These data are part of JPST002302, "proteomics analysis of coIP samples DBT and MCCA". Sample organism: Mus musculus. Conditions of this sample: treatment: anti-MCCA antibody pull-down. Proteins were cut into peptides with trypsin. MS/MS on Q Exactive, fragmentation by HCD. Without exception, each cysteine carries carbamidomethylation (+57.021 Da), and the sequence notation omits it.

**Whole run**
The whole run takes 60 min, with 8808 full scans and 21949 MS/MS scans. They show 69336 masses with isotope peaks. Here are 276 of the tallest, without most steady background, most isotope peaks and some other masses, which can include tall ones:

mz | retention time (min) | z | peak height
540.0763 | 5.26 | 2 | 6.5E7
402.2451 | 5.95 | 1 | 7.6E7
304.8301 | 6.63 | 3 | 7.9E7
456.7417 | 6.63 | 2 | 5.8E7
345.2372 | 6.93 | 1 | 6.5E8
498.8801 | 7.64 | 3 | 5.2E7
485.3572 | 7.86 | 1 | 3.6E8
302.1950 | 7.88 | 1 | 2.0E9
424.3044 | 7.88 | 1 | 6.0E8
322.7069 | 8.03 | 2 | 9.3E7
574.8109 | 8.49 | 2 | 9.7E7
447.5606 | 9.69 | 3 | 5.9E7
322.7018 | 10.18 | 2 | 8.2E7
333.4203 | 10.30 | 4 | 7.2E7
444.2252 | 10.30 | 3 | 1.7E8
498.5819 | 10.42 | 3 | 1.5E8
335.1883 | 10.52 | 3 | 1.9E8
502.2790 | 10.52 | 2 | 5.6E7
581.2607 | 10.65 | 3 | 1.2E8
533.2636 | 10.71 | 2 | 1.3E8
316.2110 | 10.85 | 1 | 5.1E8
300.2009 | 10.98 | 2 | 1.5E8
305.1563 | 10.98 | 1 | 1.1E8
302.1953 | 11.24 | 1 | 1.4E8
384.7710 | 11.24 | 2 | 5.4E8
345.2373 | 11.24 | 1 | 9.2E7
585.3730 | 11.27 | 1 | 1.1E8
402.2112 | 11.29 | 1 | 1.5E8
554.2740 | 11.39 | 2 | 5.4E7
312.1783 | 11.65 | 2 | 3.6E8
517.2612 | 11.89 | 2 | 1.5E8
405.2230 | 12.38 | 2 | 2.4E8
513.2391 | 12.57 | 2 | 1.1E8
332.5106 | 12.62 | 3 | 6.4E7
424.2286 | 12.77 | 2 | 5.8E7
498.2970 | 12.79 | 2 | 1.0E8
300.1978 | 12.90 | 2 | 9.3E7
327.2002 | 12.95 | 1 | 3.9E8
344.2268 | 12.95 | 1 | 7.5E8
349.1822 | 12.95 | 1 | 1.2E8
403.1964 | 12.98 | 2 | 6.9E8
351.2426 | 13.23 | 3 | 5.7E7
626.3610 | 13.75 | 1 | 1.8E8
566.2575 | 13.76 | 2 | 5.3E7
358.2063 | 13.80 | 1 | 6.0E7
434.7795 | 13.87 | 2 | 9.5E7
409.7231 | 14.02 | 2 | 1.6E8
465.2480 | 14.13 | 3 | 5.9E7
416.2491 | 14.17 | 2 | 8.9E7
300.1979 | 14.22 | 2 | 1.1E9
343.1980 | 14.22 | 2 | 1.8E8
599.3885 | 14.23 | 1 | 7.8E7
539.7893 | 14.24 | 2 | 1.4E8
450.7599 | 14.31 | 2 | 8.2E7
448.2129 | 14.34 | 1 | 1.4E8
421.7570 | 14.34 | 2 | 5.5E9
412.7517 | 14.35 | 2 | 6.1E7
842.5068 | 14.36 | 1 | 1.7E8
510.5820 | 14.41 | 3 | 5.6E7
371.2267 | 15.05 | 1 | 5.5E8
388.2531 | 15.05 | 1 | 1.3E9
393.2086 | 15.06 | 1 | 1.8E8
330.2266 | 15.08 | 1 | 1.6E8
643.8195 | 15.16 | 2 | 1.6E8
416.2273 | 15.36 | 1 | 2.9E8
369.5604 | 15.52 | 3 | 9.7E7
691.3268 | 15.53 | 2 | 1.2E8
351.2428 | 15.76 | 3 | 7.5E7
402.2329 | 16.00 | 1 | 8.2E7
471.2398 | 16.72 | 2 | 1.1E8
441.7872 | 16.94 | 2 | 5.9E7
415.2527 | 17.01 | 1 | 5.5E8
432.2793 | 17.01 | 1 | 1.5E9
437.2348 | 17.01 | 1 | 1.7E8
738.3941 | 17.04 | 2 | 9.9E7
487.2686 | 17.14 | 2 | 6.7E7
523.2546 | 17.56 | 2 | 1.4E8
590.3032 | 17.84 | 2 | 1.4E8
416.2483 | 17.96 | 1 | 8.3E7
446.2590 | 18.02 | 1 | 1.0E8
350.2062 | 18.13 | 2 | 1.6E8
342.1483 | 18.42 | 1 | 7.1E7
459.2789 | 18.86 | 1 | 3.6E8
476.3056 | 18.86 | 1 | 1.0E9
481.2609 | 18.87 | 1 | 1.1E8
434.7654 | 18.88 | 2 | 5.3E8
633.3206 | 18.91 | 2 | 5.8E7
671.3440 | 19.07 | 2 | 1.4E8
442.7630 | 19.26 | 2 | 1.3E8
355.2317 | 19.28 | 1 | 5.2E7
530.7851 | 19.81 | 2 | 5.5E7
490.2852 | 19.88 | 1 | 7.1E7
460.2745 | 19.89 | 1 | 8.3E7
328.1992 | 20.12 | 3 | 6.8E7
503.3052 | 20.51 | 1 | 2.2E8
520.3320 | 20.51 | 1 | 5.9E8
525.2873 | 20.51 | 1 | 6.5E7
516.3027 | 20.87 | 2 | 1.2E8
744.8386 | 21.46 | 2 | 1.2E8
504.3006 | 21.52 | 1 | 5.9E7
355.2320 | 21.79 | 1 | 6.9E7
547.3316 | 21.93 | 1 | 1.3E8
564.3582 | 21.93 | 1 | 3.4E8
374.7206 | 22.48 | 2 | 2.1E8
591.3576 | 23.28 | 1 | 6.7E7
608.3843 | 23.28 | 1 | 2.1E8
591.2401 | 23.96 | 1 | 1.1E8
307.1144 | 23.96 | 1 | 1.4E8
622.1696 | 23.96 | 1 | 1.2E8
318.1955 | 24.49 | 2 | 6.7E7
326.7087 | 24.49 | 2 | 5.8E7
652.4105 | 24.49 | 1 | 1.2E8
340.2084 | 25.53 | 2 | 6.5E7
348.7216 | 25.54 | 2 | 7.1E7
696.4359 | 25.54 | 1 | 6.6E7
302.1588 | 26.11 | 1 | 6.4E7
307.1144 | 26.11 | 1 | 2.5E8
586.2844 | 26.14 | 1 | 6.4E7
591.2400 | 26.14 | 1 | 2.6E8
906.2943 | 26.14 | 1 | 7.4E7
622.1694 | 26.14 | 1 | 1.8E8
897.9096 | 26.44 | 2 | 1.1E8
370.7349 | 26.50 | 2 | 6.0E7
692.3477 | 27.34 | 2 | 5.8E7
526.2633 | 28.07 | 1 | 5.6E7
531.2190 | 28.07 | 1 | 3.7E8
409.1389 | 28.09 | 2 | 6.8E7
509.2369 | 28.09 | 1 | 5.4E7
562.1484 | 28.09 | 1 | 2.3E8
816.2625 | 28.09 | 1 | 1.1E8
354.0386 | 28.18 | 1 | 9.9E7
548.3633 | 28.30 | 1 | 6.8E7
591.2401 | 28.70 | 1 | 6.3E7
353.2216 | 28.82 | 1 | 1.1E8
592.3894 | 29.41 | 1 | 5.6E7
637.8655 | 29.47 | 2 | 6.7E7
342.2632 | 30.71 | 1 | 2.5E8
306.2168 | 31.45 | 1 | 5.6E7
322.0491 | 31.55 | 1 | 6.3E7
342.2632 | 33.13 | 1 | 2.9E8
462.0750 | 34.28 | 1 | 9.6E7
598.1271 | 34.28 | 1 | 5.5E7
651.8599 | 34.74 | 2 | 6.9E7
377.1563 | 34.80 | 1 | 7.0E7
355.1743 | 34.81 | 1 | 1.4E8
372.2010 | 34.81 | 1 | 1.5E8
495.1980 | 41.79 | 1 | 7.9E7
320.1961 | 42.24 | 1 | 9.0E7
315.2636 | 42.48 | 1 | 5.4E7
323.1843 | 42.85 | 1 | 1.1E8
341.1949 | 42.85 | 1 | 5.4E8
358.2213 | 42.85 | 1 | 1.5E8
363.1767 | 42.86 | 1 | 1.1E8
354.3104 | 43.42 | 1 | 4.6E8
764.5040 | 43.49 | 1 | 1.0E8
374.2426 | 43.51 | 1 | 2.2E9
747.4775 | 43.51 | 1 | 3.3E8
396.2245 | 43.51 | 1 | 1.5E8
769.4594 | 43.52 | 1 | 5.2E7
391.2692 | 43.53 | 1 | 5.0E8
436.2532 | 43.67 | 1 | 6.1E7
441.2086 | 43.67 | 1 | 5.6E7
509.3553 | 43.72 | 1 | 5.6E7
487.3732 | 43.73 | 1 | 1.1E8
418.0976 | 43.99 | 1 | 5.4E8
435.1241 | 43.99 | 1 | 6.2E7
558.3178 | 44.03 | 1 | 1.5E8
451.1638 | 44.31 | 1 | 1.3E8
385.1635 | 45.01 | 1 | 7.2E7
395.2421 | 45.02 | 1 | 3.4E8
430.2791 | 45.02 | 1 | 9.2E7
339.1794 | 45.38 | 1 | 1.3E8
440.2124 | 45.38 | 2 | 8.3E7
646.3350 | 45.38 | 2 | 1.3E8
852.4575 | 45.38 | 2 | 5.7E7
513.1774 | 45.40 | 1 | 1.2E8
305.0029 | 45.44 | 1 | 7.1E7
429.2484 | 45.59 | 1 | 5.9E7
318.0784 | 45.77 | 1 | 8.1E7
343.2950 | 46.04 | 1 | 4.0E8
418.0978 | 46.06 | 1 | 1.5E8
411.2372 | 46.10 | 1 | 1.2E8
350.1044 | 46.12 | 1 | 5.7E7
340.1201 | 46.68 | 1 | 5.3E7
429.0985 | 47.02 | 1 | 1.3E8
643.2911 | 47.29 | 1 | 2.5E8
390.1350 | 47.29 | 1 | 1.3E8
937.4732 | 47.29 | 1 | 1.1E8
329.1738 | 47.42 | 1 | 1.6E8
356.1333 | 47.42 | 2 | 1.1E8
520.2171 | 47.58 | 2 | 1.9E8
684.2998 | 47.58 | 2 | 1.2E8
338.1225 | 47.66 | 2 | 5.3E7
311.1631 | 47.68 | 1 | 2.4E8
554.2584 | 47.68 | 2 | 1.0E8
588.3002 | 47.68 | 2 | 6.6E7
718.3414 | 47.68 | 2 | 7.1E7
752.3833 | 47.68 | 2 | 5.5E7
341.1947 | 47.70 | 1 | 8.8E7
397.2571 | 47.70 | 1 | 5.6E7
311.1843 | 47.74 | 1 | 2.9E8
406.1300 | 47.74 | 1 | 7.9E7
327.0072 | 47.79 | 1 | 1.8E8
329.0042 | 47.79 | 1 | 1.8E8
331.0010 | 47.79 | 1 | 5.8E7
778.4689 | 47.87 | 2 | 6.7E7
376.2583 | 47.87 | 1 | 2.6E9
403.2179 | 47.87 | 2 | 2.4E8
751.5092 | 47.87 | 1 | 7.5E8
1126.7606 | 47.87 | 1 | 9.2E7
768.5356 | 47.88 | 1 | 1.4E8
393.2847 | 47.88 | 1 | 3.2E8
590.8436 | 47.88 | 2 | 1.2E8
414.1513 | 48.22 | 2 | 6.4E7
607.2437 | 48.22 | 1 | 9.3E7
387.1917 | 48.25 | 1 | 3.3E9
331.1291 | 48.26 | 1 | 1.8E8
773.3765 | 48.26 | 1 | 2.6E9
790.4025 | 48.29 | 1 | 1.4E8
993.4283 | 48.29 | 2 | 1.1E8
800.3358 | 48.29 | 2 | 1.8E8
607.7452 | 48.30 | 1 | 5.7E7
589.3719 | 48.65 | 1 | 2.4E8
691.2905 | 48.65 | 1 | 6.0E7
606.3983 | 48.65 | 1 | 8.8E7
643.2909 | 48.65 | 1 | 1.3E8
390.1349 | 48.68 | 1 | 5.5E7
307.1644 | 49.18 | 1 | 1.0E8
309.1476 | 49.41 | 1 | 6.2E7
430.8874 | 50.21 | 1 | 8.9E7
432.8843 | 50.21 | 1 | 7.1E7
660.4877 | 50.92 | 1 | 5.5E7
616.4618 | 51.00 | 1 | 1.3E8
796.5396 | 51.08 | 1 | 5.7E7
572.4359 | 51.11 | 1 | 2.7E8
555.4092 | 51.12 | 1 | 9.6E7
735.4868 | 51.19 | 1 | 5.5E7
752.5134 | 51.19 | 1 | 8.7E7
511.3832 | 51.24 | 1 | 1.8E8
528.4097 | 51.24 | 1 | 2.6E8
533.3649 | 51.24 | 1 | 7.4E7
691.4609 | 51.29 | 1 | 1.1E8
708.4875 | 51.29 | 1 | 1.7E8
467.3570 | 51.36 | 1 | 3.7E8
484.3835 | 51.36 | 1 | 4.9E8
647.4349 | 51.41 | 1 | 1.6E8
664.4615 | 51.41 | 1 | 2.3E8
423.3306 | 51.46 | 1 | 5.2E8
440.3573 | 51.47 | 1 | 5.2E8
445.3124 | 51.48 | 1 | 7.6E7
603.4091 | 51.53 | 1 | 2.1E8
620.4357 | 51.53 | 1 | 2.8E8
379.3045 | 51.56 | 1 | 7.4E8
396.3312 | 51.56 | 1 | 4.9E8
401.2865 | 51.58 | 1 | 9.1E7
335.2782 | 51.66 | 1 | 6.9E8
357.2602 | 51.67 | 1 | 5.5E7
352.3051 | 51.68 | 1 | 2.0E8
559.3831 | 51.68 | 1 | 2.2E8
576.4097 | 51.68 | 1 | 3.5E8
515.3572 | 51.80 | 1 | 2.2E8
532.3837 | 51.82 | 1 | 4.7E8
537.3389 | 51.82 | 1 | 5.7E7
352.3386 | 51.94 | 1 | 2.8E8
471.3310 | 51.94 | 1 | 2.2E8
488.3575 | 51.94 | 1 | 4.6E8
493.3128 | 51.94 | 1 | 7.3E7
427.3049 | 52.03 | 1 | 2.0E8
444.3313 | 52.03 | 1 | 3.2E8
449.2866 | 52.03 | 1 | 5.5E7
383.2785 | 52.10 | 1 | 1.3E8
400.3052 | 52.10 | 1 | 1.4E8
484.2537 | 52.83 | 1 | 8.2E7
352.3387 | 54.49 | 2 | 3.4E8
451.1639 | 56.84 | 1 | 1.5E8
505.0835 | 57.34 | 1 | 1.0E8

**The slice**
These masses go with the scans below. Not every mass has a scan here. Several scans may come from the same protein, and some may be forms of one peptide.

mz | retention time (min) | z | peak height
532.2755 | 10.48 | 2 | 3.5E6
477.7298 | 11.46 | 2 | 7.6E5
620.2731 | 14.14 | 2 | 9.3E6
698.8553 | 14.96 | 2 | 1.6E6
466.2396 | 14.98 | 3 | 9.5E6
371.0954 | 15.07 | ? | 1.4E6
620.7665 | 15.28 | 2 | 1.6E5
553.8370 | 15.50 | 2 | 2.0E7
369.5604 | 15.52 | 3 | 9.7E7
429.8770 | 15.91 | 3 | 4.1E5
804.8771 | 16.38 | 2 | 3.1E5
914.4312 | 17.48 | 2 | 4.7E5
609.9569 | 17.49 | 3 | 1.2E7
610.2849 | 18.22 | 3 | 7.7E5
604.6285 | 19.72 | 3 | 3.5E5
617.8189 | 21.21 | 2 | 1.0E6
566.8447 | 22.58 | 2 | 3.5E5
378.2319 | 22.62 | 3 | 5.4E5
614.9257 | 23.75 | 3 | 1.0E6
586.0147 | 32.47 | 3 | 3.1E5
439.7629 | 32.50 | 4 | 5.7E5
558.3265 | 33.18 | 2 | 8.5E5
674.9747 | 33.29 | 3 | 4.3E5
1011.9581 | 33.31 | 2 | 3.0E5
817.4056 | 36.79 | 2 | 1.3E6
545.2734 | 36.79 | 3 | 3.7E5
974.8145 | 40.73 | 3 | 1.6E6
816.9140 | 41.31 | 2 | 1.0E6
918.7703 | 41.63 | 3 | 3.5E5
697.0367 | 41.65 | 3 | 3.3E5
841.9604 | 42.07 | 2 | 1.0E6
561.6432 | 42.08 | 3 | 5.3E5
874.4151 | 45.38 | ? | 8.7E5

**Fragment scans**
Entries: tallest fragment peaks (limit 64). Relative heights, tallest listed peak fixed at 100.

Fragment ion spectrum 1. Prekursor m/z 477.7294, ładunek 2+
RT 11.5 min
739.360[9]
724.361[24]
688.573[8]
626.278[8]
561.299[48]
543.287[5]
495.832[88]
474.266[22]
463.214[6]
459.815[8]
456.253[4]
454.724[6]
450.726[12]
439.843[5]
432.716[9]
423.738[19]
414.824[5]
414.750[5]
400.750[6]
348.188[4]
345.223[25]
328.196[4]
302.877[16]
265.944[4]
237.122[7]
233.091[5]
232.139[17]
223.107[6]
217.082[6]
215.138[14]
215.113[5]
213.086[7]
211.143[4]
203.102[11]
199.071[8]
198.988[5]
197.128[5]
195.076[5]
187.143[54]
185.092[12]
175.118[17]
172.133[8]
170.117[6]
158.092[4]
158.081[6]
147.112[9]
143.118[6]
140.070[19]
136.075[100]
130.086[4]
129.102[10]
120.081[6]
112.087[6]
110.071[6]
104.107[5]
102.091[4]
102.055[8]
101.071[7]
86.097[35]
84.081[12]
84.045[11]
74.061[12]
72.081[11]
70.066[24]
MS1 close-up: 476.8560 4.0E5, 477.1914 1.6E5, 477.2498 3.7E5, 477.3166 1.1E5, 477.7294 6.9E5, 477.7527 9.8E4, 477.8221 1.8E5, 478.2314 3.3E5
Peaks accounted for:
175.118: y1 +R
232.139: y2 +G
345.223: y3 +L
474.266: y4 +Q[Deamidated]
561.299: y5 +S
724.361: y6 +Y
158.092: y1-NH3
215.113: y2-NH3
328.196: y3-NH3
456.253: y4-H2O
543.287: y5-H2O
213.086: b2-H2O
102.055: a1
203.102: a2
74.061: T immonium
84.045: E-H2O immonium
86.097: L/I immonium
112.087: R-NH3 immonium
136.075: Y immonium
Plausible peptides:
- ETYSQ[Deamidated]LGR, 0.99
Source protein: Myosin regulatory light chain 2, atrial isoform (Myl7, Q9QVP4)

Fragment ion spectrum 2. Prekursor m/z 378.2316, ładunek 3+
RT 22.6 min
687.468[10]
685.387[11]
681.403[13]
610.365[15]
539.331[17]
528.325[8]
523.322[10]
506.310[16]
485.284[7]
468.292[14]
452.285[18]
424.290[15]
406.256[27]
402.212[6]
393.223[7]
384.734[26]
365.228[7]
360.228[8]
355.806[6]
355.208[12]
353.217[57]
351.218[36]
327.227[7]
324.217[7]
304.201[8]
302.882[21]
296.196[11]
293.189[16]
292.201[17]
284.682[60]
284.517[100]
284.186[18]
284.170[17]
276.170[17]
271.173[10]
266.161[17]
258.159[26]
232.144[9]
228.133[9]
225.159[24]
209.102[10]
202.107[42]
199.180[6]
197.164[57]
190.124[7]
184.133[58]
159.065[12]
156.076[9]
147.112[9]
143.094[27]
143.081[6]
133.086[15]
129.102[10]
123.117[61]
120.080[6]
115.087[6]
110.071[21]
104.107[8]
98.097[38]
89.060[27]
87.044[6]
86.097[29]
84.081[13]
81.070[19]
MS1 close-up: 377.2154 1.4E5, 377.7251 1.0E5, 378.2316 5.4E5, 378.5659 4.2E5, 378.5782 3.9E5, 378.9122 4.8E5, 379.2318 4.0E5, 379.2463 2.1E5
Peaks accounted for:
147.112: y1 +K
284.170: y2 +H
355.208: y3 +A
468.292: y4 +L
539.331: y5 +A
610.365: y6 +A
681.403: y7 +A
225.159: b2 +[Delta:H(2)C(2)]-VV
296.196: b3 +A
353.217: b4 +G
452.285: b5 +V
523.322: b6 +A
129.102: y1-H2O
266.161: y2-H2O
98.097: a1
197.164: a2
424.290: a5
228.133: internal VAG
393.223: internal ALAH
84.081: K-NH3 immonium
86.097: L/I immonium
110.071: H immonium
Plausible peptides:
- [Delta:H(2)C(2)]-VVAGVAAALAHK, 0.90
Source protein: a variant or close relative of Hemoglobin subunit beta-1 (Hbb-b1, P02088)

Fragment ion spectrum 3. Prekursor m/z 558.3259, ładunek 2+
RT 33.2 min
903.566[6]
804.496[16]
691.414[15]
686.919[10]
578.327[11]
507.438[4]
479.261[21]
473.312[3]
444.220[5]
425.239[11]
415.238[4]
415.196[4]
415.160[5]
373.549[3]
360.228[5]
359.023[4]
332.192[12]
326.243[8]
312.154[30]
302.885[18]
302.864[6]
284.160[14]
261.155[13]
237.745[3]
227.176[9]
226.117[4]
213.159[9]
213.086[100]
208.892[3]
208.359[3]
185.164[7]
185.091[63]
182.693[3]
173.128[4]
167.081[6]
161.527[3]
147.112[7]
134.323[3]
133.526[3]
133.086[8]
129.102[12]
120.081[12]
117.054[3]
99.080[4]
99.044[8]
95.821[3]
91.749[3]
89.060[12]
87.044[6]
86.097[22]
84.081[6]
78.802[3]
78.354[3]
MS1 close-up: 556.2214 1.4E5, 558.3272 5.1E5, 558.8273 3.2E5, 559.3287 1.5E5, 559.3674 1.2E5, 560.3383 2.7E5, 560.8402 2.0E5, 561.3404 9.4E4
Peaks accounted for:
147.112: y1 +K
261.155: y2 +N
332.192: y3 +A
479.261: y4 +F
578.327: y5 +V
691.414: y6 +L
804.496: y7 +L
903.566: y8 +V
213.086: b2 +[Delta:H(2)C(2)]-DA
312.154: b3 +V
425.239: b4 +L
129.102: y1-H2O
185.091: a2
284.160: a3
185.164: internal VL-CO
213.159: internal VL
227.176: internal LL
326.243: internal VLL
360.228: internal LVF
473.312: internal LLVF
84.081: K-NH3 immonium
86.097: L/I immonium
120.081: F immonium
Plausible peptides:
- [Delta:H(2)C(2)]-DAVLLVFANK, 0.85
Source protein: ADP-ribosylation factor 1 (Arf1, P84078) (or a close relative)

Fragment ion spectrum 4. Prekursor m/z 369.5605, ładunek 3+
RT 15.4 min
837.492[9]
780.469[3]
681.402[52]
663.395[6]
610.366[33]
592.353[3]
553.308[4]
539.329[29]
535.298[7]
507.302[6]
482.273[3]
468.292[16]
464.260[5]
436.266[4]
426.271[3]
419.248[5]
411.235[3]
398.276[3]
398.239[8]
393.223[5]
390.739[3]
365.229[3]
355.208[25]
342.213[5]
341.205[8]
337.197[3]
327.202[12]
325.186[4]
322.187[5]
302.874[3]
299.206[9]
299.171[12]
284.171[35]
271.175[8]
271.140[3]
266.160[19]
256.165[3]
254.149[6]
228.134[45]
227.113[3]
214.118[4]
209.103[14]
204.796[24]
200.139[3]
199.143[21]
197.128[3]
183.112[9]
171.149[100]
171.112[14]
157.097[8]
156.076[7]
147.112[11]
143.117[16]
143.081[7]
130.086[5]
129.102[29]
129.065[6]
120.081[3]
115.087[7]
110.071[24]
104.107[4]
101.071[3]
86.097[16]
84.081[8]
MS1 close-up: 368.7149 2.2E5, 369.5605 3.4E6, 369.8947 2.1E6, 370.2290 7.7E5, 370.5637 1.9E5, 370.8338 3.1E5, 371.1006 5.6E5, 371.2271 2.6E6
Relative to scan 2, the neutral mass is about 26.01 Da lighter. The peaks in common include scan 2's y1, y2, y3, y4, y5, y6 and y7. Shifted by that mass: that scan's b2 to 199.143, b4 to 327.202, b5 to 426.271.
Peaks accounted for:
147.112: y1 +K
284.171: y2 +H
355.208: y3 +A
468.292: y4 +L
539.329: y5 +A
610.366: y6 +A
681.402: y7 +A
341.205: y7^2+
780.469: y8 +V
390.739: y8^2+
837.492: y9 +G
419.248: y9^2+
199.143: b2 +VV
327.202: b4 +AG
426.271: b5 +V
129.102: y1-H2O
130.086: y1-NH3
266.160: y2-H2O
337.197: y3-H2O
171.149: a2
299.206: a4
398.276: a5
101.071: internal AG-CO
115.087: internal AA-CO
129.065: internal AG
143.081: internal AA
143.117: internal VA-CO
157.097: internal GV
171.112: internal VA
209.103: internal AH
214.118: internal AAA
228.134: internal VAG
256.165: internal AAL
299.171: internal AGVA
322.187: internal LAH
393.223: internal ALAH
84.081: K-NH3 immonium
86.097: L/I immonium
110.071: H immonium
Plausible peptides:
- VVAGVAAALAHK, 0.99
Source protein: a variant or close relative of Hemoglobin subunit beta-1 (Hbb-b1, P02088)

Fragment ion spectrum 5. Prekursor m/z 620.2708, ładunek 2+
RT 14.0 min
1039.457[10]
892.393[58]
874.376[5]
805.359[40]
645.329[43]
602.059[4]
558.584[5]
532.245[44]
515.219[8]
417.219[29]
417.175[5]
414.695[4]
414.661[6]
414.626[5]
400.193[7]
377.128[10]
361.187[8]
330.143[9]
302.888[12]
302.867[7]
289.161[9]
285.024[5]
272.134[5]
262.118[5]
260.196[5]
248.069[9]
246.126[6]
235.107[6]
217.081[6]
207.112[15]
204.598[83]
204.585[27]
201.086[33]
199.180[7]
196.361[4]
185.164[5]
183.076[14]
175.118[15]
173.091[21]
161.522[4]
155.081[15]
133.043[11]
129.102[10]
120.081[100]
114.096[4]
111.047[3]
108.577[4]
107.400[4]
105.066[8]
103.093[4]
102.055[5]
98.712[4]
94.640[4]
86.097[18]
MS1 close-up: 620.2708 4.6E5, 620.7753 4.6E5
Peaks accounted for:
175.118: y1 +R
289.161: y2 +N
417.219: y3 +Q
532.245: y4 +D
645.329: y5 +I
805.359: y6 +C
892.393: y7 +S
1039.457: y8 +F
201.086: b2 +EA
272.134: y2-NH3
400.193: y3-NH3
515.219: y4-NH3
874.376: y7-H2O
183.076: b2-H2O
330.143: b3-H2O
417.175: b4-H2O
102.055: a1
173.091: a2
207.112: internal FS-CO
235.107: internal FS
248.069: internal SC
86.097: L/I immonium
120.081: F immonium
133.043: C(cam) immonium
Plausible peptides:
- EAFSCIDQNR, 0.90
Source protein: Myosin regulatory light chain 2, atrial isoform (Myl7, Q9QVP4)

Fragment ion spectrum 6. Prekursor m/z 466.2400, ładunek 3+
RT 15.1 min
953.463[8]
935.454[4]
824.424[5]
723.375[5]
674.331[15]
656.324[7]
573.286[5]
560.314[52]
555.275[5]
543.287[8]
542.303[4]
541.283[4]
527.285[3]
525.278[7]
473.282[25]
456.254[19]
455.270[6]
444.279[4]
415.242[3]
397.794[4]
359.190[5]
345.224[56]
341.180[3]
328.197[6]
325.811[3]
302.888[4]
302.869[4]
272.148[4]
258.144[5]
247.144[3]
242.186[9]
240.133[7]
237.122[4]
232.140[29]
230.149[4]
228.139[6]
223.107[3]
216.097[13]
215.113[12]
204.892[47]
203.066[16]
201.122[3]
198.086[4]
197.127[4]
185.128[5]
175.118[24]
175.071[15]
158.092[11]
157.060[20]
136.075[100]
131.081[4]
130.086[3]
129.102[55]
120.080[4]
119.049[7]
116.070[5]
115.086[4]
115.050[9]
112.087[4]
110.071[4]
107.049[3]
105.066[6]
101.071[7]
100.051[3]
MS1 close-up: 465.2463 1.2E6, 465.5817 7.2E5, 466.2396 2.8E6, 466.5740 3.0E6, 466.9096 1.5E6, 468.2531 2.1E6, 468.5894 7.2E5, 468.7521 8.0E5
Against scan 1, this peptide measures about 442.25 Da heavier. Shared peaks include scan 1's y1, y2 and y3.
Peaks accounted for:
175.118: y1 +R
232.140: y2 +G
345.224: y3 +L
473.282: y4 +Q
560.314: y5 +S
723.375: y6 +Y
824.424: y7 +T
953.463: y8 +E
541.283: y9^2+ +K
203.066: b2 +SD
573.286: b5 +LKE
674.331: b6 +T
158.092: y1-NH3
215.113: y2-NH3
328.197: y3-NH3
455.270: y4-H2O
456.254: y4-NH3
542.303: y5-H2O
543.287: y5-NH3
272.148: y5-NH3^2+
935.454: y8-H2O
555.275: b5-H2O
656.324: b6-H2O
175.071: a2
198.086: internal SQ-H2O
216.097: internal SQ
230.149: internal KE-CO
240.133: internal KE-H2O
242.186: internal LK
258.144: internal KE
341.180: internal KET-H2O
359.190: internal KET
101.071: Q immonium
112.087: R-NH3 immonium
136.075: Y immonium
Plausible peptides:
- SDLKETYSQLGR, 0.99
Source protein: Myosin regulatory light chain 2, atrial isoform (Myl7, Q9QVP4)

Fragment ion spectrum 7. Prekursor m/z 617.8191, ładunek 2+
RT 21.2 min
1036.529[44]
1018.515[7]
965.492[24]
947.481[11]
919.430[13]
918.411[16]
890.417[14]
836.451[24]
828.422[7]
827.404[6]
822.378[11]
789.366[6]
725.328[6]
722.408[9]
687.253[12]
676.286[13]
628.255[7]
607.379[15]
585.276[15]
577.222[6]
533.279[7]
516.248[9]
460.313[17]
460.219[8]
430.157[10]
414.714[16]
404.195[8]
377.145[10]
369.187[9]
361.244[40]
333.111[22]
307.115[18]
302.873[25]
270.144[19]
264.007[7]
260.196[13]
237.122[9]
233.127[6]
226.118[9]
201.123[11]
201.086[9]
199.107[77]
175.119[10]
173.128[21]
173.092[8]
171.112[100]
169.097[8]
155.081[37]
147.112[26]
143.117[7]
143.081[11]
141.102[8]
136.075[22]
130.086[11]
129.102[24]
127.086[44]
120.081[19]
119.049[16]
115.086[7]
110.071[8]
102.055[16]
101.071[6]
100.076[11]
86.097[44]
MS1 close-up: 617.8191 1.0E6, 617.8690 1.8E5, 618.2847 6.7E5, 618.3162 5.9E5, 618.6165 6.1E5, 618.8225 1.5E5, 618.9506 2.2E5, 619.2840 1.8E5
Peaks accounted for:
147.112: y1 +K
260.196: y2 +L
361.244: y3 +T
460.313: y4 +V
607.379: y5 +F
722.408: y6 +D
836.451: y7 +N
965.492: y8 +E
1036.529: y9 +A
199.107: b2 +[Delta:H(2)C(2)]-TA
270.144: b3 +A
628.255: b6 +END
129.102: y1-H2O
130.086: y1-NH3
947.481: y8-H2O
1018.515: y9-H2O
100.076: a1
171.112: a2
115.086: internal AA-CO
143.081: internal AA
173.092: internal AE-CO
173.128: internal VT-CO
201.086: internal AE
201.123: internal VT
377.145: internal NDF
430.157: internal AEND
86.097: L/I immonium
102.055: E immonium
120.081: F immonium
Plausible peptides:
- [Delta:H(2)C(2)]-TAAENDFVTLK, 0.60
Source protein: Keratin, type II cytoskeletal 2 epidermal (KRT2, P35908, Homo sapiens) (or a close relative), a common contaminant, if the peptide is right

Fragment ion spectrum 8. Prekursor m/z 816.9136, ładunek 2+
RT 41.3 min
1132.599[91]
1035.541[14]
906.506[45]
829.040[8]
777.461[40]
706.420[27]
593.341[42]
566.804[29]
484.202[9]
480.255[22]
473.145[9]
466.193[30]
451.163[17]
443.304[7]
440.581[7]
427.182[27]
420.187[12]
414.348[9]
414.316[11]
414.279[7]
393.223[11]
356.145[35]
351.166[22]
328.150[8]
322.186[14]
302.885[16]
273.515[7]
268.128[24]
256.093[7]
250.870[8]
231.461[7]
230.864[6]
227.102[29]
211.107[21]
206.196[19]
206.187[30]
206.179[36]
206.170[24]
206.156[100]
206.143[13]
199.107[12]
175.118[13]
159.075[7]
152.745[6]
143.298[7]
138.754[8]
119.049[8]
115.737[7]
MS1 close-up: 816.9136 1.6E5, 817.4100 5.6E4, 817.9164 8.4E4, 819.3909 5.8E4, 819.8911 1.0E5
Peaks accounted for:
175.118: y1 +R
322.186: y2 +F
393.223: y3 +A
480.255: y4 +S
593.341: y5 +L
706.420: y6 +I
777.461: y7 +A
906.506: y8 +E
1035.541: y9 +E
1132.599: y10 +P
566.804: y10^2+
211.107: b2-NH3
268.128: b3-NH3
484.202: b5-NH3
159.075: internal GT
199.107: internal PE-CO
227.102: internal PE
356.145: internal PEE
427.182: internal PEEA
Plausible peptides:
- LNGTDPEEAILSAFR, 0.99
Source protein: Myosin regulatory light chain 2, atrial isoform (Myl7, Q9QVP4)

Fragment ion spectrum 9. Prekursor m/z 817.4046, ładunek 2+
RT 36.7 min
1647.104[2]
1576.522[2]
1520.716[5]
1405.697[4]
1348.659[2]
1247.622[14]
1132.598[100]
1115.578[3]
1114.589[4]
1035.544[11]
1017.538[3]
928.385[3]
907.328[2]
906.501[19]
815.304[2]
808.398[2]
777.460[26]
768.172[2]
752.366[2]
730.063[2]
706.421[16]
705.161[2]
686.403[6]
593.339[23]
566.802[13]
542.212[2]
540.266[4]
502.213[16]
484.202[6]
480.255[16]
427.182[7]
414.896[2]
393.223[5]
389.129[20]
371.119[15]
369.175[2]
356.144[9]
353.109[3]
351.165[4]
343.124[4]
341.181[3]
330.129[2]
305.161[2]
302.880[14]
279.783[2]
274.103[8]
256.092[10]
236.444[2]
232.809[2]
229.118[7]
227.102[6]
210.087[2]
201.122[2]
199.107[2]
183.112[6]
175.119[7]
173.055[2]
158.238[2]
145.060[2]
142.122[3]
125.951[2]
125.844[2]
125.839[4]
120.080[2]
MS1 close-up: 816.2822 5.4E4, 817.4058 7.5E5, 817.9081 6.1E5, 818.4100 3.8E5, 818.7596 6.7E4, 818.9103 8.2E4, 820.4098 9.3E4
Against scan 8, the neutral mass is about 0.98 Da heavier. Shared peaks include scan 8's y4, y5, y6, y7, y8, y9, y10 and y10^2+.
Peaks accounted for:
175.119: y1 +R
393.223: y3 +AF
480.255: y4 +S
593.339: y5 +L
706.421: y6 +I
777.460: y7 +A
906.501: y8 +E
1035.544: y9 +E
1132.598: y10 +P
566.802: y10^2+
1247.622: y11 +D
1348.659: y12 +T
1405.697: y13 +G
1520.716: y14 +N[Deamidated]
229.118: b2 +LN[Deamidated]
502.213: b5 +GTD
928.385: b9
305.161: y2-NH3
1017.538: y9-H2O
1114.589: y10-H2O
1115.578: y10-NH3
369.175: b4-H2O
484.202: b5-H2O
201.122: a2
808.398: prec-H2O^2+
145.060: internal N[Deamidated]G-CO
173.055: internal N[Deamidated]G
199.107: internal PE-CO
227.102: internal PE
256.092: internal N[Deamidated]GT-H2O
274.103: internal N[Deamidated]GT
330.129: internal EEA
356.144: internal PEE
389.129: internal N[Deamidated]GTD
427.182: internal PEEA
540.266: internal PEEAI
120.080: F immonium
Plausible peptides:
- LN[Deamidated]GTDPEEAILSAFR, 0.99
Source protein: Myosin regulatory light chain 2, atrial isoform (Myl7, Q9QVP4)

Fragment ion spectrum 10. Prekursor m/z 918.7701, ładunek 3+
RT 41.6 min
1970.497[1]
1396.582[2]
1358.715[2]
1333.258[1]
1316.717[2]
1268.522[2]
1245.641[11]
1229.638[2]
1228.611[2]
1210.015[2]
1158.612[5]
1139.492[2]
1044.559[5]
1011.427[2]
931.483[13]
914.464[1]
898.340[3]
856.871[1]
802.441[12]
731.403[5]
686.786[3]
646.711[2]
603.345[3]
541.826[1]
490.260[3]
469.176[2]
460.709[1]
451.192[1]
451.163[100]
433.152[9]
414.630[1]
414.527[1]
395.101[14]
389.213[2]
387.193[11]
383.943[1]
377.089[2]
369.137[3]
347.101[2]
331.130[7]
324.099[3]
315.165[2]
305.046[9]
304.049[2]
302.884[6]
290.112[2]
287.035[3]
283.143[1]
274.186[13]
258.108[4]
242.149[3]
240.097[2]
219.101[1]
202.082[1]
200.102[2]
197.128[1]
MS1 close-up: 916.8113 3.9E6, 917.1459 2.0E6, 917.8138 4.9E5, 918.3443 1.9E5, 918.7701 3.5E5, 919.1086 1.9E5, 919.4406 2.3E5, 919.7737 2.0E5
Peaks accounted for:
274.186: y2 +VR
389.213: y3 +D
490.260: y4 +T
603.345: y5 +I
731.403: y6 +Q
802.441: y7 +A
931.483: y8 +E
1044.559: y9 +L
1158.612: y10 +N
1245.641: y11 +S
1358.715: y12 +I
324.099: b2 +YC
898.340: b7
1011.427: b8 +I
1139.492: b9 +Q
1268.522: b10 +E
1396.582: b11 +Q
914.464: y8-NH3
1228.611: y11-NH3
315.165: internal ISN
Plausible peptides:
- YCGQLQ[Deamidated]M[Oxidation]IQEQISNLEAQITDVR, 0.50
- YCGQ[Deamidated]LQM[Oxidation]IQEQISNLEAQITDVR, 0.45
The fragments leave the site open.
Source protein: Keratin, type I cytoskeletal 9 (KRT9, P35527, Homo sapiens) (or a close relative), a common contaminant

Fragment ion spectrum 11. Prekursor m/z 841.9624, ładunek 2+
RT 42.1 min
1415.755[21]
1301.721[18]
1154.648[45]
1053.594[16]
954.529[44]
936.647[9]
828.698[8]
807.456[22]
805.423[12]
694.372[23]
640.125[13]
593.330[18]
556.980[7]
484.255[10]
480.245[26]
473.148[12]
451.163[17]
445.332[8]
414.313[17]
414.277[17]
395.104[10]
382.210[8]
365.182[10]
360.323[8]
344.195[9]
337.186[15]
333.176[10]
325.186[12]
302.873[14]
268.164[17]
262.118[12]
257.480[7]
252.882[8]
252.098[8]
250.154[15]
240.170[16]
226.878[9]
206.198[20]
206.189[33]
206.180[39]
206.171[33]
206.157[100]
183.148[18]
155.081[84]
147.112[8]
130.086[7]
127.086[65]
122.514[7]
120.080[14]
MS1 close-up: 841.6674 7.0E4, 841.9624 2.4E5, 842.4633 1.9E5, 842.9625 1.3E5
Peaks accounted for:
147.112: y1 +K
333.176: y3 +GE
480.245: y4 +F
593.330: y5 +L
694.372: y6 +T
807.456: y7 +L
954.529: y8 +F
1053.594: y9 +V
1154.648: y10 +T
1301.721: y11 +F
1415.755: y12 +N
155.081: b2 +GP
268.164: b3 +I
382.210: b4 +N
130.086: y1-NH3
250.154: b3-H2O
365.182: b4-NH3
127.086: a2
240.170: a3
262.118: internal NF
325.186: internal PIN
120.080: F immonium
Plausible peptides:
- GPINFTVFLTLFGEK, 0.99
Source protein: Myosin regulatory light chain 2, atrial isoform (Myl7, Q9QVP4)

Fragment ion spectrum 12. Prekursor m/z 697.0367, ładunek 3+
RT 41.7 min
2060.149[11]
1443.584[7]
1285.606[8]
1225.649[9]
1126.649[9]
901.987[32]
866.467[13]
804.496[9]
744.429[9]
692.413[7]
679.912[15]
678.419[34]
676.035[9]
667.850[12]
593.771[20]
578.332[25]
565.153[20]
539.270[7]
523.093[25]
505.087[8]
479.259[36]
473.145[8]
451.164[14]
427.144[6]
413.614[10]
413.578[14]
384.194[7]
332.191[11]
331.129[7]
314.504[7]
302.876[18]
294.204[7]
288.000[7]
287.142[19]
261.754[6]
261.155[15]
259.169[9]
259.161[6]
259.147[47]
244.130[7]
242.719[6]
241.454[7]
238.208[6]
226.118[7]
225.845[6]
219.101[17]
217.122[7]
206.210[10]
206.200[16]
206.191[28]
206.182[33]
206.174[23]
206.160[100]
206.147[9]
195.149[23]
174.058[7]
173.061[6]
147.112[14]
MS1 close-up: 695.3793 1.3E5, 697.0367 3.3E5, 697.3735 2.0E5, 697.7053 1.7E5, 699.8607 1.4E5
Against scan 3, this peptide measures about 973.45 Da heavier. Shared peaks include that scan's y1, y2, y3, y4, y5 and y7. Shifted by that mass: that scan's b3 to 1285.606 (b11 here).
Peaks accounted for:
147.112: y1 +K
261.155: y2 +N
332.191: y3 +A
479.259: y4 +F
578.332: y5 +V
804.496: y7 +LL
679.912: y12^2+
744.429: y13^2+ +E
866.467: y15^2+ +ED
901.987: y16^2+ +A
174.058: b1 +[Acetyl]-M
287.142: b2 +L
593.771: b10^2+
1285.606: b11 +V
244.130: y2-NH3
259.147: a2
Plausible peptides:
- [Acetyl]-MLAEDELRDAVLLVFANK, 0.85
Source protein: ADP-ribosylation factor 1 (Arf1, P84078) (or a close relative)

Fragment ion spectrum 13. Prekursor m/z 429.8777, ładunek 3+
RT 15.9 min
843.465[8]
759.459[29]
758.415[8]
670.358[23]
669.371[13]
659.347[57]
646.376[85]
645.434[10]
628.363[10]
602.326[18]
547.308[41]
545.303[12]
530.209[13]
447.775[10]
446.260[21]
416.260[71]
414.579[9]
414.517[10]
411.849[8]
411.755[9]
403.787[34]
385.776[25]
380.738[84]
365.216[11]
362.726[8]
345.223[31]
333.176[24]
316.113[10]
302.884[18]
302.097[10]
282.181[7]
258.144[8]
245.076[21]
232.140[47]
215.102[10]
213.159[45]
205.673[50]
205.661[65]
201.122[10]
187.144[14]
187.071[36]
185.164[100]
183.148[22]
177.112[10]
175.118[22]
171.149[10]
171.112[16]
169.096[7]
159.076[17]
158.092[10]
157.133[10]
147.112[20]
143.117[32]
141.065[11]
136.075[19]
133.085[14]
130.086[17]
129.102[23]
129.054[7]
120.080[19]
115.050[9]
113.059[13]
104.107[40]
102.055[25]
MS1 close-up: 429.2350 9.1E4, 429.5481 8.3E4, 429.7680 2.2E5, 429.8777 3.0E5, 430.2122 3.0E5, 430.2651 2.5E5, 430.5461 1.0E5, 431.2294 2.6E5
Peaks accounted for:
175.118: y1 +R
232.140: y2 +G
345.223: y3 +L
416.260: y4 +A
545.303: y5 +E
602.326: y6 +G
659.347: y7 +G
758.415: y8 +V
215.102: b2 +VN[Deamidated]
530.209: b5 +ADE
158.092: y1-NH3
258.144: a3
302.097: internal N[Deamidated]AD
316.113: internal ADE
102.055: E immonium
Plausible peptides:
- VN[Deamidated]ADEVGGEALGR, 0.98
Source protein: a variant or close relative of Hemoglobin subunit beta-1 (Hbb-b1, P02088)

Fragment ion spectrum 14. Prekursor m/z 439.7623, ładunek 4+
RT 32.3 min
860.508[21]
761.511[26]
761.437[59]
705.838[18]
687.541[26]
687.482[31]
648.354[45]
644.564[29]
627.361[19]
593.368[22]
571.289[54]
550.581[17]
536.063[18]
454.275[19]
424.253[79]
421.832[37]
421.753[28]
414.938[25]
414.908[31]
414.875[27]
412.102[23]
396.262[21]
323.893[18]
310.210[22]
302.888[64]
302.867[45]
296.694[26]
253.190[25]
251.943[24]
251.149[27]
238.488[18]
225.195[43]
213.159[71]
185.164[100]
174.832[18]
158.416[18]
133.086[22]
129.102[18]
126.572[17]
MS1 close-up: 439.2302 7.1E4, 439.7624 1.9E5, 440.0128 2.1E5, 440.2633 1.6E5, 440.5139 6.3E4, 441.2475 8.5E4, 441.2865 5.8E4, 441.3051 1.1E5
Peaks accounted for:
454.275: y4
648.354: y6 +GH
761.437: y7 +L
860.508: y8 +V
593.368: y11^2+ +IVI
253.190: b2 +[Delta:H(2)C(2)]-LL
310.210: b3 +G
424.253: b4 +N
571.289: b5 +M[Oxidation]
129.102: y1-H2O
225.195: a2
Plausible peptides:
- [Delta:H(2)C(2)]-LLGNM[Oxidation]IVIVLGHHLGK, 0.90
Source protein: Hemoglobin subunit beta-1 (Hbb-b1, P02088) (or a close relative)

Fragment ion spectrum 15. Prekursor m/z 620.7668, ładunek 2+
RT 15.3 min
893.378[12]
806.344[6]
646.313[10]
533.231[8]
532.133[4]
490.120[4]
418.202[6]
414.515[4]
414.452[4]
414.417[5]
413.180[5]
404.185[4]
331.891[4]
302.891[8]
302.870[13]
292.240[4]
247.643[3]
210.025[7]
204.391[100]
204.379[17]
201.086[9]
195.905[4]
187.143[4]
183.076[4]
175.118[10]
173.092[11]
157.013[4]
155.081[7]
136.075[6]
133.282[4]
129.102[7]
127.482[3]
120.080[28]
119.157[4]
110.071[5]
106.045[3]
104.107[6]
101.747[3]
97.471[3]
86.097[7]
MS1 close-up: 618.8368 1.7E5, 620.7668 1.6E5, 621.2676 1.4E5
Compared with scan 5, the neutral mass is about 0.99 Da heavier. Shared peaks include scan 5's b2 and y1. Moved by the same mass: that scan's y3 to 418.202, y4 to 533.231, y5 to 646.313, y6 to 806.344, y7 to 893.378.
Peaks accounted for:
175.118: y1 +R
418.202: y3 +QN[Deamidated]
533.231: y4 +D
646.313: y5 +I
806.344: y6 +C
893.378: y7 +S
201.086: b2 +EA
183.076: b2-H2O
173.092: a2
86.097: L/I immonium
120.080: F immonium
Plausible peptides:
- EAFSCIDQN[Deamidated]R, 0.55
- EAFSCIDQ[Deamidated]NR, 0.45
The fragments leave the site open.
Source protein: Myosin regulatory light chain 2, atrial isoform (Myl7, Q9QVP4)

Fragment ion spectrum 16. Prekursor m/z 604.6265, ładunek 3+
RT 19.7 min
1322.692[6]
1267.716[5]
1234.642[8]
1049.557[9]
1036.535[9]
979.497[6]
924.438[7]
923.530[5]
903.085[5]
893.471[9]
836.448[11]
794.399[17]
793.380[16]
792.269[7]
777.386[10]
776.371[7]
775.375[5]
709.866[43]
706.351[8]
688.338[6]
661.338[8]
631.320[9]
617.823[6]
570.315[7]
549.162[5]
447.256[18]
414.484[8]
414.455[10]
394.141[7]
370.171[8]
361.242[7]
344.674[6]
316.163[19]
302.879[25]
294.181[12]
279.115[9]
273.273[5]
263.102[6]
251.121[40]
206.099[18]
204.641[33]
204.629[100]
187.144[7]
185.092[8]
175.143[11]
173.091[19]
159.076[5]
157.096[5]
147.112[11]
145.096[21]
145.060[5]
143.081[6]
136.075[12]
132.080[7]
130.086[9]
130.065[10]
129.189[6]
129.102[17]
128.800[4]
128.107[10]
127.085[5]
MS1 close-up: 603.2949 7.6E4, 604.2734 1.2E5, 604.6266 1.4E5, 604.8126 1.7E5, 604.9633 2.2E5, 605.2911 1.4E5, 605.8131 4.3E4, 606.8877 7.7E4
Peaks accounted for:
147.112: y1 +K
294.181: y2 +F
794.399: y6
893.471: y7 +V
1049.557: y9 +GV
1234.642: y11 +GQ
617.823: y11^2+
661.338: y12^2+ +S
709.866: y13^2+ +P
279.115: b2 +MF
394.141: b3 +D
129.102: y1-H2O
130.086: y1-NH3
251.121: a2
370.171: internal PSGQ
Plausible peptides:
- MFDPSGQGVVNKEEFK, 0.99
Source protein: Myosin regulatory light chain 2, atrial isoform (Myl7, Q9QVP4)

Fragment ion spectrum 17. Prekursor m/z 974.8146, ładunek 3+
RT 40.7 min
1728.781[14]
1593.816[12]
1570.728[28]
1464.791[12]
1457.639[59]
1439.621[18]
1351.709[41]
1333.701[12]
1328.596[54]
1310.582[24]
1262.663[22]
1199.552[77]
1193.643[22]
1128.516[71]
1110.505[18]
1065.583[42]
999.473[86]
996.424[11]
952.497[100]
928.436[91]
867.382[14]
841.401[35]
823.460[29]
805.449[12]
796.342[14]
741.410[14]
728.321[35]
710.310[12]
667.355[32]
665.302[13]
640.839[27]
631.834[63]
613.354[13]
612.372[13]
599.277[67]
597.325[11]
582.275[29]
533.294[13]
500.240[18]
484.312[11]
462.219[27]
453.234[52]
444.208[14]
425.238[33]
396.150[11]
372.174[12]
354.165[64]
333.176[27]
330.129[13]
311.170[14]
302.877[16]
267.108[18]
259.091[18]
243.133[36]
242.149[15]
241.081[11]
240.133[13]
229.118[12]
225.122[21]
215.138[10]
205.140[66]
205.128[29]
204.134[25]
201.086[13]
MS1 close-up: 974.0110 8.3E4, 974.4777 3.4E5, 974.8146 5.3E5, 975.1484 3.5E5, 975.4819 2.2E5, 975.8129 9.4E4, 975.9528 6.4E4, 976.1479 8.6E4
Peaks accounted for:
1310.582: b12
1439.621: b13 +E
1065.583: y9-H2O
533.294: y9-H2O^2+
Plausible peptides:
- SLLDYLPREGGAEESAIRVGFVTYNK plus a calcium ion in place of two protons (+37.947 Da), site not determined, 0.20
- DMAKDVTYICPFTGAVRGTLTVTSYR, 0.10
Another sequence also explains some of the peaks.
Source protein: SEC24 homolog C, COPII coat complex component (Sec24c, G3X972), if the peptide is right

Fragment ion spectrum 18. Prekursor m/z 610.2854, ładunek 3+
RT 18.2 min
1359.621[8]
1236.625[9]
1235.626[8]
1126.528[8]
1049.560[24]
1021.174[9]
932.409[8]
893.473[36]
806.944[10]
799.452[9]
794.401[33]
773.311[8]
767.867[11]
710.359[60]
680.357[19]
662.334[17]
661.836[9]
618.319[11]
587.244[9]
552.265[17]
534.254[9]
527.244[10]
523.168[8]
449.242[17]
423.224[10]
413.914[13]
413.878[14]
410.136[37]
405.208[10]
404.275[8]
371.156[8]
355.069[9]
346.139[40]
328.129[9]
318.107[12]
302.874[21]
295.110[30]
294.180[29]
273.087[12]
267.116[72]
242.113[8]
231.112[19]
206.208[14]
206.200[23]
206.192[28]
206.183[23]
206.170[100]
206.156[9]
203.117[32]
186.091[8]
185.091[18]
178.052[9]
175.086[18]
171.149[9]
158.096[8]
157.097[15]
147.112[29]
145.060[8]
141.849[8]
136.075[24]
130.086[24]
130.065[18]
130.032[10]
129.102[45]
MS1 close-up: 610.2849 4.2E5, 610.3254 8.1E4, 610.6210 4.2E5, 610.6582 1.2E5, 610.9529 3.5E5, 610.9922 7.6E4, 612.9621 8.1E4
Compared with scan 16, this peptide measures about 16.98 Da heavier. Recurring here: that scan's y1, y2, y6, y7 and y9.
Peaks accounted for:
147.112: y1 +K
294.180: y2 +F
423.224: y3 +E
552.265: y4 +E
680.357: y5 +K
794.401: y6 +N
893.473: y7 +V
1049.560: y9 +GV
1235.626: y11 +GQ[Deamidated]
618.319: y11^2+
661.836: y12^2+ +S
710.359: y13^2+ +P
767.867: y14^2+ +D
295.110: b2 +M[Oxidation]F
410.136: b3 +D
129.102: y1-H2O
130.086: y1-NH3
405.208: y3-H2O
534.254: y4-H2O
231.112: b2-CH4SO
346.139: b3-CH4SO
587.244: b6-CH4SO
773.311: b8-CH4SO
267.116: a2
242.113: internal PSG
371.156: internal PSGQ[Deamidated]
527.244: internal PSGQ[Deamidated]GV
1236.625: y11 M+1
Plausible peptides:
- M[Oxidation]FDPSGQ[Deamidated]GVVNKEEFK, 0.98
Source protein: Myosin regulatory light chain 2, atrial isoform (Myl7, Q9QVP4)

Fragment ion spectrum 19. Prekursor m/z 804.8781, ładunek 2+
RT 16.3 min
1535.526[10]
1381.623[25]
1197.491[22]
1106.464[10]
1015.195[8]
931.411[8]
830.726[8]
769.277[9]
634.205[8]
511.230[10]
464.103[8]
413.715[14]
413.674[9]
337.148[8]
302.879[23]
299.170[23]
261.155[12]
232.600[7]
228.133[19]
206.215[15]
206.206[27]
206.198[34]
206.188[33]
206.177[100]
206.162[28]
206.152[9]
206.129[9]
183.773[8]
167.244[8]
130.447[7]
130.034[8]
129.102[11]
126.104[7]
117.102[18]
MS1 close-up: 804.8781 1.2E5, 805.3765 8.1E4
Peaks accounted for:
261.155: y2 +NK
1197.491: y10
1381.623: y12 +AL
228.133: b2 +VQ
299.170: b3 +A
1106.464: b10
129.102: y1-H2O
Plausible peptides:
- VQALEEANNDLENK + a sodium ion in place of a proton (+21.982 Da) (site open), 0.40
Source protein: Keratin, type I cytoskeletal 9 (KRT9, P35527, Homo sapiens) (or a close relative), a common contaminant, if the peptide is right

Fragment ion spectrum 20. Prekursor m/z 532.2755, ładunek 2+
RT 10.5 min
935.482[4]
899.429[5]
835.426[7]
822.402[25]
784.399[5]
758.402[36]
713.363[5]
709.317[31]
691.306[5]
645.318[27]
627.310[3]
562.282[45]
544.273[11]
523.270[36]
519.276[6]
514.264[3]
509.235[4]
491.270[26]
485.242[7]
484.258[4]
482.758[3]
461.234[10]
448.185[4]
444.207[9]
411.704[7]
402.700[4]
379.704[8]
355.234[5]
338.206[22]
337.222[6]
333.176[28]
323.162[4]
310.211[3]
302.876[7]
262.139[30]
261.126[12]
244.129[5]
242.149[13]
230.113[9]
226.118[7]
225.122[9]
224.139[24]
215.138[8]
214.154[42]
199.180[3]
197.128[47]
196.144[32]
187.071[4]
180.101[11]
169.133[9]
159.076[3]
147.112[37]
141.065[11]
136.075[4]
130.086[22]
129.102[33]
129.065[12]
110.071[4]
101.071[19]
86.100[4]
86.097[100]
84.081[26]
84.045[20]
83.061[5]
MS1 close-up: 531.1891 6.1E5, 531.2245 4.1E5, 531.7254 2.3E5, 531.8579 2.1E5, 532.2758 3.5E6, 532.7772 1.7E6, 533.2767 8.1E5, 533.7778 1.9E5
Peaks accounted for:
147.112: y1 +K
262.139: y2 +D
333.176: y3 +A
461.234: y4 +Q
562.282: y5 +T
709.317: y6 +M[Oxidation]
822.402: y7 +L
411.704: y7^2+
935.482: y8 +L
242.149: b2 +QL
355.234: b3 +L
129.102: y1-H2O
130.086: y1-NH3
244.129: y2-H2O
444.207: y4-NH3
544.273: y5-H2O
645.318: y6-CH4SO
691.306: y6-H2O
758.402: y7-CH4SO
379.704: y7-CH4SO^2+
402.700: y7-H2O^2+
224.139: b2-H2O
225.122: b2-NH3
337.222: b3-H2O
338.206: b3-NH3
484.258: b4-H2O
485.242: b4-NH3
713.363: b6-H2O
784.399: b7-H2O
899.429: b8-H2O
101.071: a1
214.154: a2
523.270: prec-H2O^2+
159.076: internal AD-CO
187.071: internal AD
230.113: internal TQ
261.126: internal LM[Oxidation]
448.185: internal M[Oxidation]TQA
84.045: Q-NH3 immonium
84.081: K-NH3 immonium
86.097: L/I immonium
Plausible peptides:
- QLLM[Oxidation]TQADK, 0.99
Source protein: Myosin regulatory light chain 2, atrial isoform (Myl7, Q9QVP4)

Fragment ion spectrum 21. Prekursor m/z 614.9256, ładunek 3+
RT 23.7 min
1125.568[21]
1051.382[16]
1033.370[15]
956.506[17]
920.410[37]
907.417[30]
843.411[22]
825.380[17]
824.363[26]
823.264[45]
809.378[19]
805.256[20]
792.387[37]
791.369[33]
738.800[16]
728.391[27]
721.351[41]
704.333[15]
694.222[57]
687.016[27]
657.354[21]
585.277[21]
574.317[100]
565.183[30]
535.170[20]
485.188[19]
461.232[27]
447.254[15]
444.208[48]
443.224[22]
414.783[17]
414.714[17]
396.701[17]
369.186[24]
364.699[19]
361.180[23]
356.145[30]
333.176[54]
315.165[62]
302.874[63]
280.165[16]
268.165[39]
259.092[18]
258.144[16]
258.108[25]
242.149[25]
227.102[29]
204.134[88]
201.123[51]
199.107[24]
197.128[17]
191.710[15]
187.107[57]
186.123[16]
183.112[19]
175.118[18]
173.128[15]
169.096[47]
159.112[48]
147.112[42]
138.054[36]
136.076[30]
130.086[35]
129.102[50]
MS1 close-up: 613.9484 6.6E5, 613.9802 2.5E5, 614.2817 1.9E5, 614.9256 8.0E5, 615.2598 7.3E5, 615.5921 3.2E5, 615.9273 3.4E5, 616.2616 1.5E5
Peaks accounted for:
147.112: y1 +K
204.134: y2 +G
333.176: y3 +E
461.232: y4 +Q
574.317: y5 +L
721.351: y6 +M[Oxidation]
361.180: y6^2+
792.387: y7 +A
396.701: y7^2+
907.417: y8 +D
187.107: b2 +VS
565.183: b5 +VPE[Cation:Fe]
694.222: b6 +E
823.264: b7 +E
1051.382: b9 +LD
129.102: y1-H2O
130.086: y1-NH3
186.123: y2-H2O
315.165: y3-H2O
443.224: y4-H2O
444.208: y4-NH3
657.354: y6-CH4SO
704.333: y6-NH3
728.391: y7-CH4SO
364.699: y7-CH4SO^2+
956.506: y9-CH4SO
169.096: b2-H2O
268.165: b3-H2O
805.256: b7-H2O
1033.370: b9-H2O
159.112: a2
197.128: internal VP
242.149: internal LQ
258.108: internal QE
259.092: internal EE
Plausible peptides:
- VSVPEEELDAM[Oxidation]LQEGK and an iron(III) ion in place of three protons (+52.911 Da), position not fixed by the fragments, 0.90
Source protein: Myosin regulatory light chain 2, atrial isoform (Myl7, Q9QVP4)

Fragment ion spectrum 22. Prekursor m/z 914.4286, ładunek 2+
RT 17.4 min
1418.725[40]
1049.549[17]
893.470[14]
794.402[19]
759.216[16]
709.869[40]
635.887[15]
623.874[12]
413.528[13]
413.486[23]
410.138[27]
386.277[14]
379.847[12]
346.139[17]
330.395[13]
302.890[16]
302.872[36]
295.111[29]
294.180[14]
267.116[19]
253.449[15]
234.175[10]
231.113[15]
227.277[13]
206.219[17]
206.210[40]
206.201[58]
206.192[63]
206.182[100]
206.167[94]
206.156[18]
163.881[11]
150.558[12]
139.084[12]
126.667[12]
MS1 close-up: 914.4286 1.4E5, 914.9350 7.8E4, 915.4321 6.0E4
Compared with scan 18, this peptide measures about 0.99 Da lighter. Shared peaks include that scan's b2, b3, y2, y6 and y7. Shifted by that mass, divided by the ion's charge: scan 18's y13^2+ to 709.869.
Peaks accounted for:
294.180: y2 +FK
794.402: y6
893.470: y7 +V
1418.725: y13
709.869: y13^2+
295.111: b2 +M[Oxidation]F
410.138: b3 +D
231.113: b2-CH4SO
346.139: b3-CH4SO
267.116: a2
Plausible peptides:
- M[Oxidation]FDPSGQGVVNKEEFK, 0.90
Source protein: Myosin regulatory light chain 2, atrial isoform (Myl7, Q9QVP4)

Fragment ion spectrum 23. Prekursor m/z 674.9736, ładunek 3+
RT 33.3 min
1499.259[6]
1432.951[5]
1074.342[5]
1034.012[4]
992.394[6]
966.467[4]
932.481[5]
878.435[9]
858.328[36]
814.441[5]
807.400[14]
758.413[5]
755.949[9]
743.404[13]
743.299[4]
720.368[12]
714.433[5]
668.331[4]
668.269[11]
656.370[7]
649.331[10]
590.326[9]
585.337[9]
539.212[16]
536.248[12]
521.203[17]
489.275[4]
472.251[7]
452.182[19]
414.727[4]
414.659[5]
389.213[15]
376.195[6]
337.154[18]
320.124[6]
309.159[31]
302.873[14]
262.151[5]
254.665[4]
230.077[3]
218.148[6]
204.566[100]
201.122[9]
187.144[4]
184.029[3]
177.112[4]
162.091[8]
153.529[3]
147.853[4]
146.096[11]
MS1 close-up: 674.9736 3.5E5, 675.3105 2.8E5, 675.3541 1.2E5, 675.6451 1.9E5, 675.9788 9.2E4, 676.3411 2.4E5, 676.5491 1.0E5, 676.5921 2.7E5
Peaks accounted for:
218.148: y2 +AK
389.213: y4 +GN
536.248: y5 +M[Oxidation]
649.331: y6 +I
720.368: y7 +A
807.400: y8 +S
878.435: y9 +A
337.154: b2 +[Delta:H(2)C(2)]-YF
452.182: b3 +D
539.212: b4 +S
743.299: b6 +FG
858.328: b7 +D
201.122: y2-NH3
472.251: y5-CH4SO
585.337: y6-CH4SO
656.370: y7-CH4SO
743.404: y8-CH4SO
814.441: y9-CH4SO
521.203: b4-H2O
668.269: b5-H2O
162.091: a1
309.159: a2
320.124: internal FGD
Plausible peptides:
- [Delta:H(2)C(2)]-YFDSFGDLSSASAIM[Oxidation]GNAK, 0.90
Source protein: Hemoglobin subunit beta-1 (Hbb-b1, P02088) (or a close relative)

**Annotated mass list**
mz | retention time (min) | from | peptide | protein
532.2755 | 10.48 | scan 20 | QLLM[Oxidation]TQADK | Myl7
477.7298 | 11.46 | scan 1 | ETYSQ[Deamidated]LGR | Myl7
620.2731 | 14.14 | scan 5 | EAFSCIDQNR | Myl7
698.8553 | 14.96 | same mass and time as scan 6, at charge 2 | SDLKETYSQLGR | Myl7
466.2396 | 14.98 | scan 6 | SDLKETYSQLGR | Myl7
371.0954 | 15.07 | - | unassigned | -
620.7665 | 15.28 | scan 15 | EAFSCIDQN[Deamidated]R (site uncertain) | Myl7
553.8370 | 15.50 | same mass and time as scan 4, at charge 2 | VVAGVAAALAHK | a variant or close relative of Hbb-b1
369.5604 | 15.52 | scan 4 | VVAGVAAALAHK | a variant or close relative of Hbb-b1
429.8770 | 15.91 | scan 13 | VN[Deamidated]ADEVGGEALGR | a variant or close relative of Hbb-b1
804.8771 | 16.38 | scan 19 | VQALEEANNDLENK, carrying a sodium ion in place of a proton (+21.982 Da) at an undetermined site (only a guess) | KRT9 of Homo sapiens (or a close relative), a contaminant, if the peptide is right
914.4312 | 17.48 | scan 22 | M[Oxidation]FDPSGQGVVNKEEFK | Myl7
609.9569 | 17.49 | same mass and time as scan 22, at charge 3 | M[Oxidation]FDPSGQGVVNKEEFK | Myl7
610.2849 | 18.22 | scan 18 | M[Oxidation]FDPSGQ[Deamidated]GVVNKEEFK | Myl7
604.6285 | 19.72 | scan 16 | MFDPSGQGVVNKEEFK | Myl7
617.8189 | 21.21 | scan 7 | [Delta:H(2)C(2)]-TAAENDFVTLK (uncertain) | KRT2 of Homo sapiens (or a close relative), a contaminant, if the peptide is right
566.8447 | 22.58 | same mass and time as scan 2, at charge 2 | [Delta:H(2)C(2)]-VVAGVAAALAHK | a variant or close relative of Hbb-b1
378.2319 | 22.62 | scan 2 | [Delta:H(2)C(2)]-VVAGVAAALAHK | a variant or close relative of Hbb-b1
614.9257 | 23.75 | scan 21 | VSVPEEELDAM[Oxidation]LQEGK + an iron(III) ion in place of three protons (+52.911 Da) (site open) | Myl7
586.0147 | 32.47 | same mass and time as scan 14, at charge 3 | [Delta:H(2)C(2)]-LLGNM[Oxidation]IVIVLGHHLGK | Hbb-b1 (or a close relative)
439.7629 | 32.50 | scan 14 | [Delta:H(2)C(2)]-LLGNM[Oxidation]IVIVLGHHLGK | Hbb-b1 (or a close relative)
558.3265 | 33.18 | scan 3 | [Delta:H(2)C(2)]-DAVLLVFANK | Arf1 (or a close relative)
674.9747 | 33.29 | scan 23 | [Delta:H(2)C(2)]-YFDSFGDLSSASAIM[Oxidation]GNAK | Hbb-b1 (or a close relative)
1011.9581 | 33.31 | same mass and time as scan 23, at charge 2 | [Delta:H(2)C(2)]-YFDSFGDLSSASAIM[Oxidation]GNAK | Hbb-b1 (or a close relative)
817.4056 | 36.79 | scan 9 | LN[Deamidated]GTDPEEAILSAFR | Myl7
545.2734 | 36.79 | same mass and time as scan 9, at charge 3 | LN[Deamidated]GTDPEEAILSAFR | Myl7
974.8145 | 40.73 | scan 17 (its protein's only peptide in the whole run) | SLLDYLPREGGAEESAIRVGFVTYNK plus a calcium ion in place of two protons (+37.947 Da), site not determined (only a guess) | Sec24c, if the peptide is right (rests on one peptide)
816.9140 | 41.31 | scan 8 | LNGTDPEEAILSAFR | Myl7
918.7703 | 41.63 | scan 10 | YCGQLQ[Deamidated]M[Oxidation]IQEQISNLEAQITDVR (site uncertain) | KRT9 of Homo sapiens (or a close relative), a contaminant
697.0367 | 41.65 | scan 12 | [Acetyl]-MLAEDELRDAVLLVFANK | Arf1 (or a close relative)
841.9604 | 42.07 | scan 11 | GPINFTVFLTLFGEK | Myl7
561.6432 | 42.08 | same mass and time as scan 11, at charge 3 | GPINFTVFLTLFGEK | Myl7
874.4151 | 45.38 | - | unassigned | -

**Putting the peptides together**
- Scans 1, 5, 6, 8, 9, 11, 15, 16, 18, 20, 21 and 22: 8 peptides of Myosin regulatory light chain 2, atrial isoform (Myl7, Q9QVP4). These scans cover residues 39-48 and 55-137 of its 175 residues.
- Scans 2, 4, 13, 14 and 23: 4 peptides of Hemoglobin subunit beta-1 (Hbb-b1, P02088) or of its close relatives.
- Scans 3 and 12: 2 peptides of ADP-ribosylation factor 1 (Arf1, P84078). These scans cover residues 110-127 of its 181 residues. Each could also come from a close relative.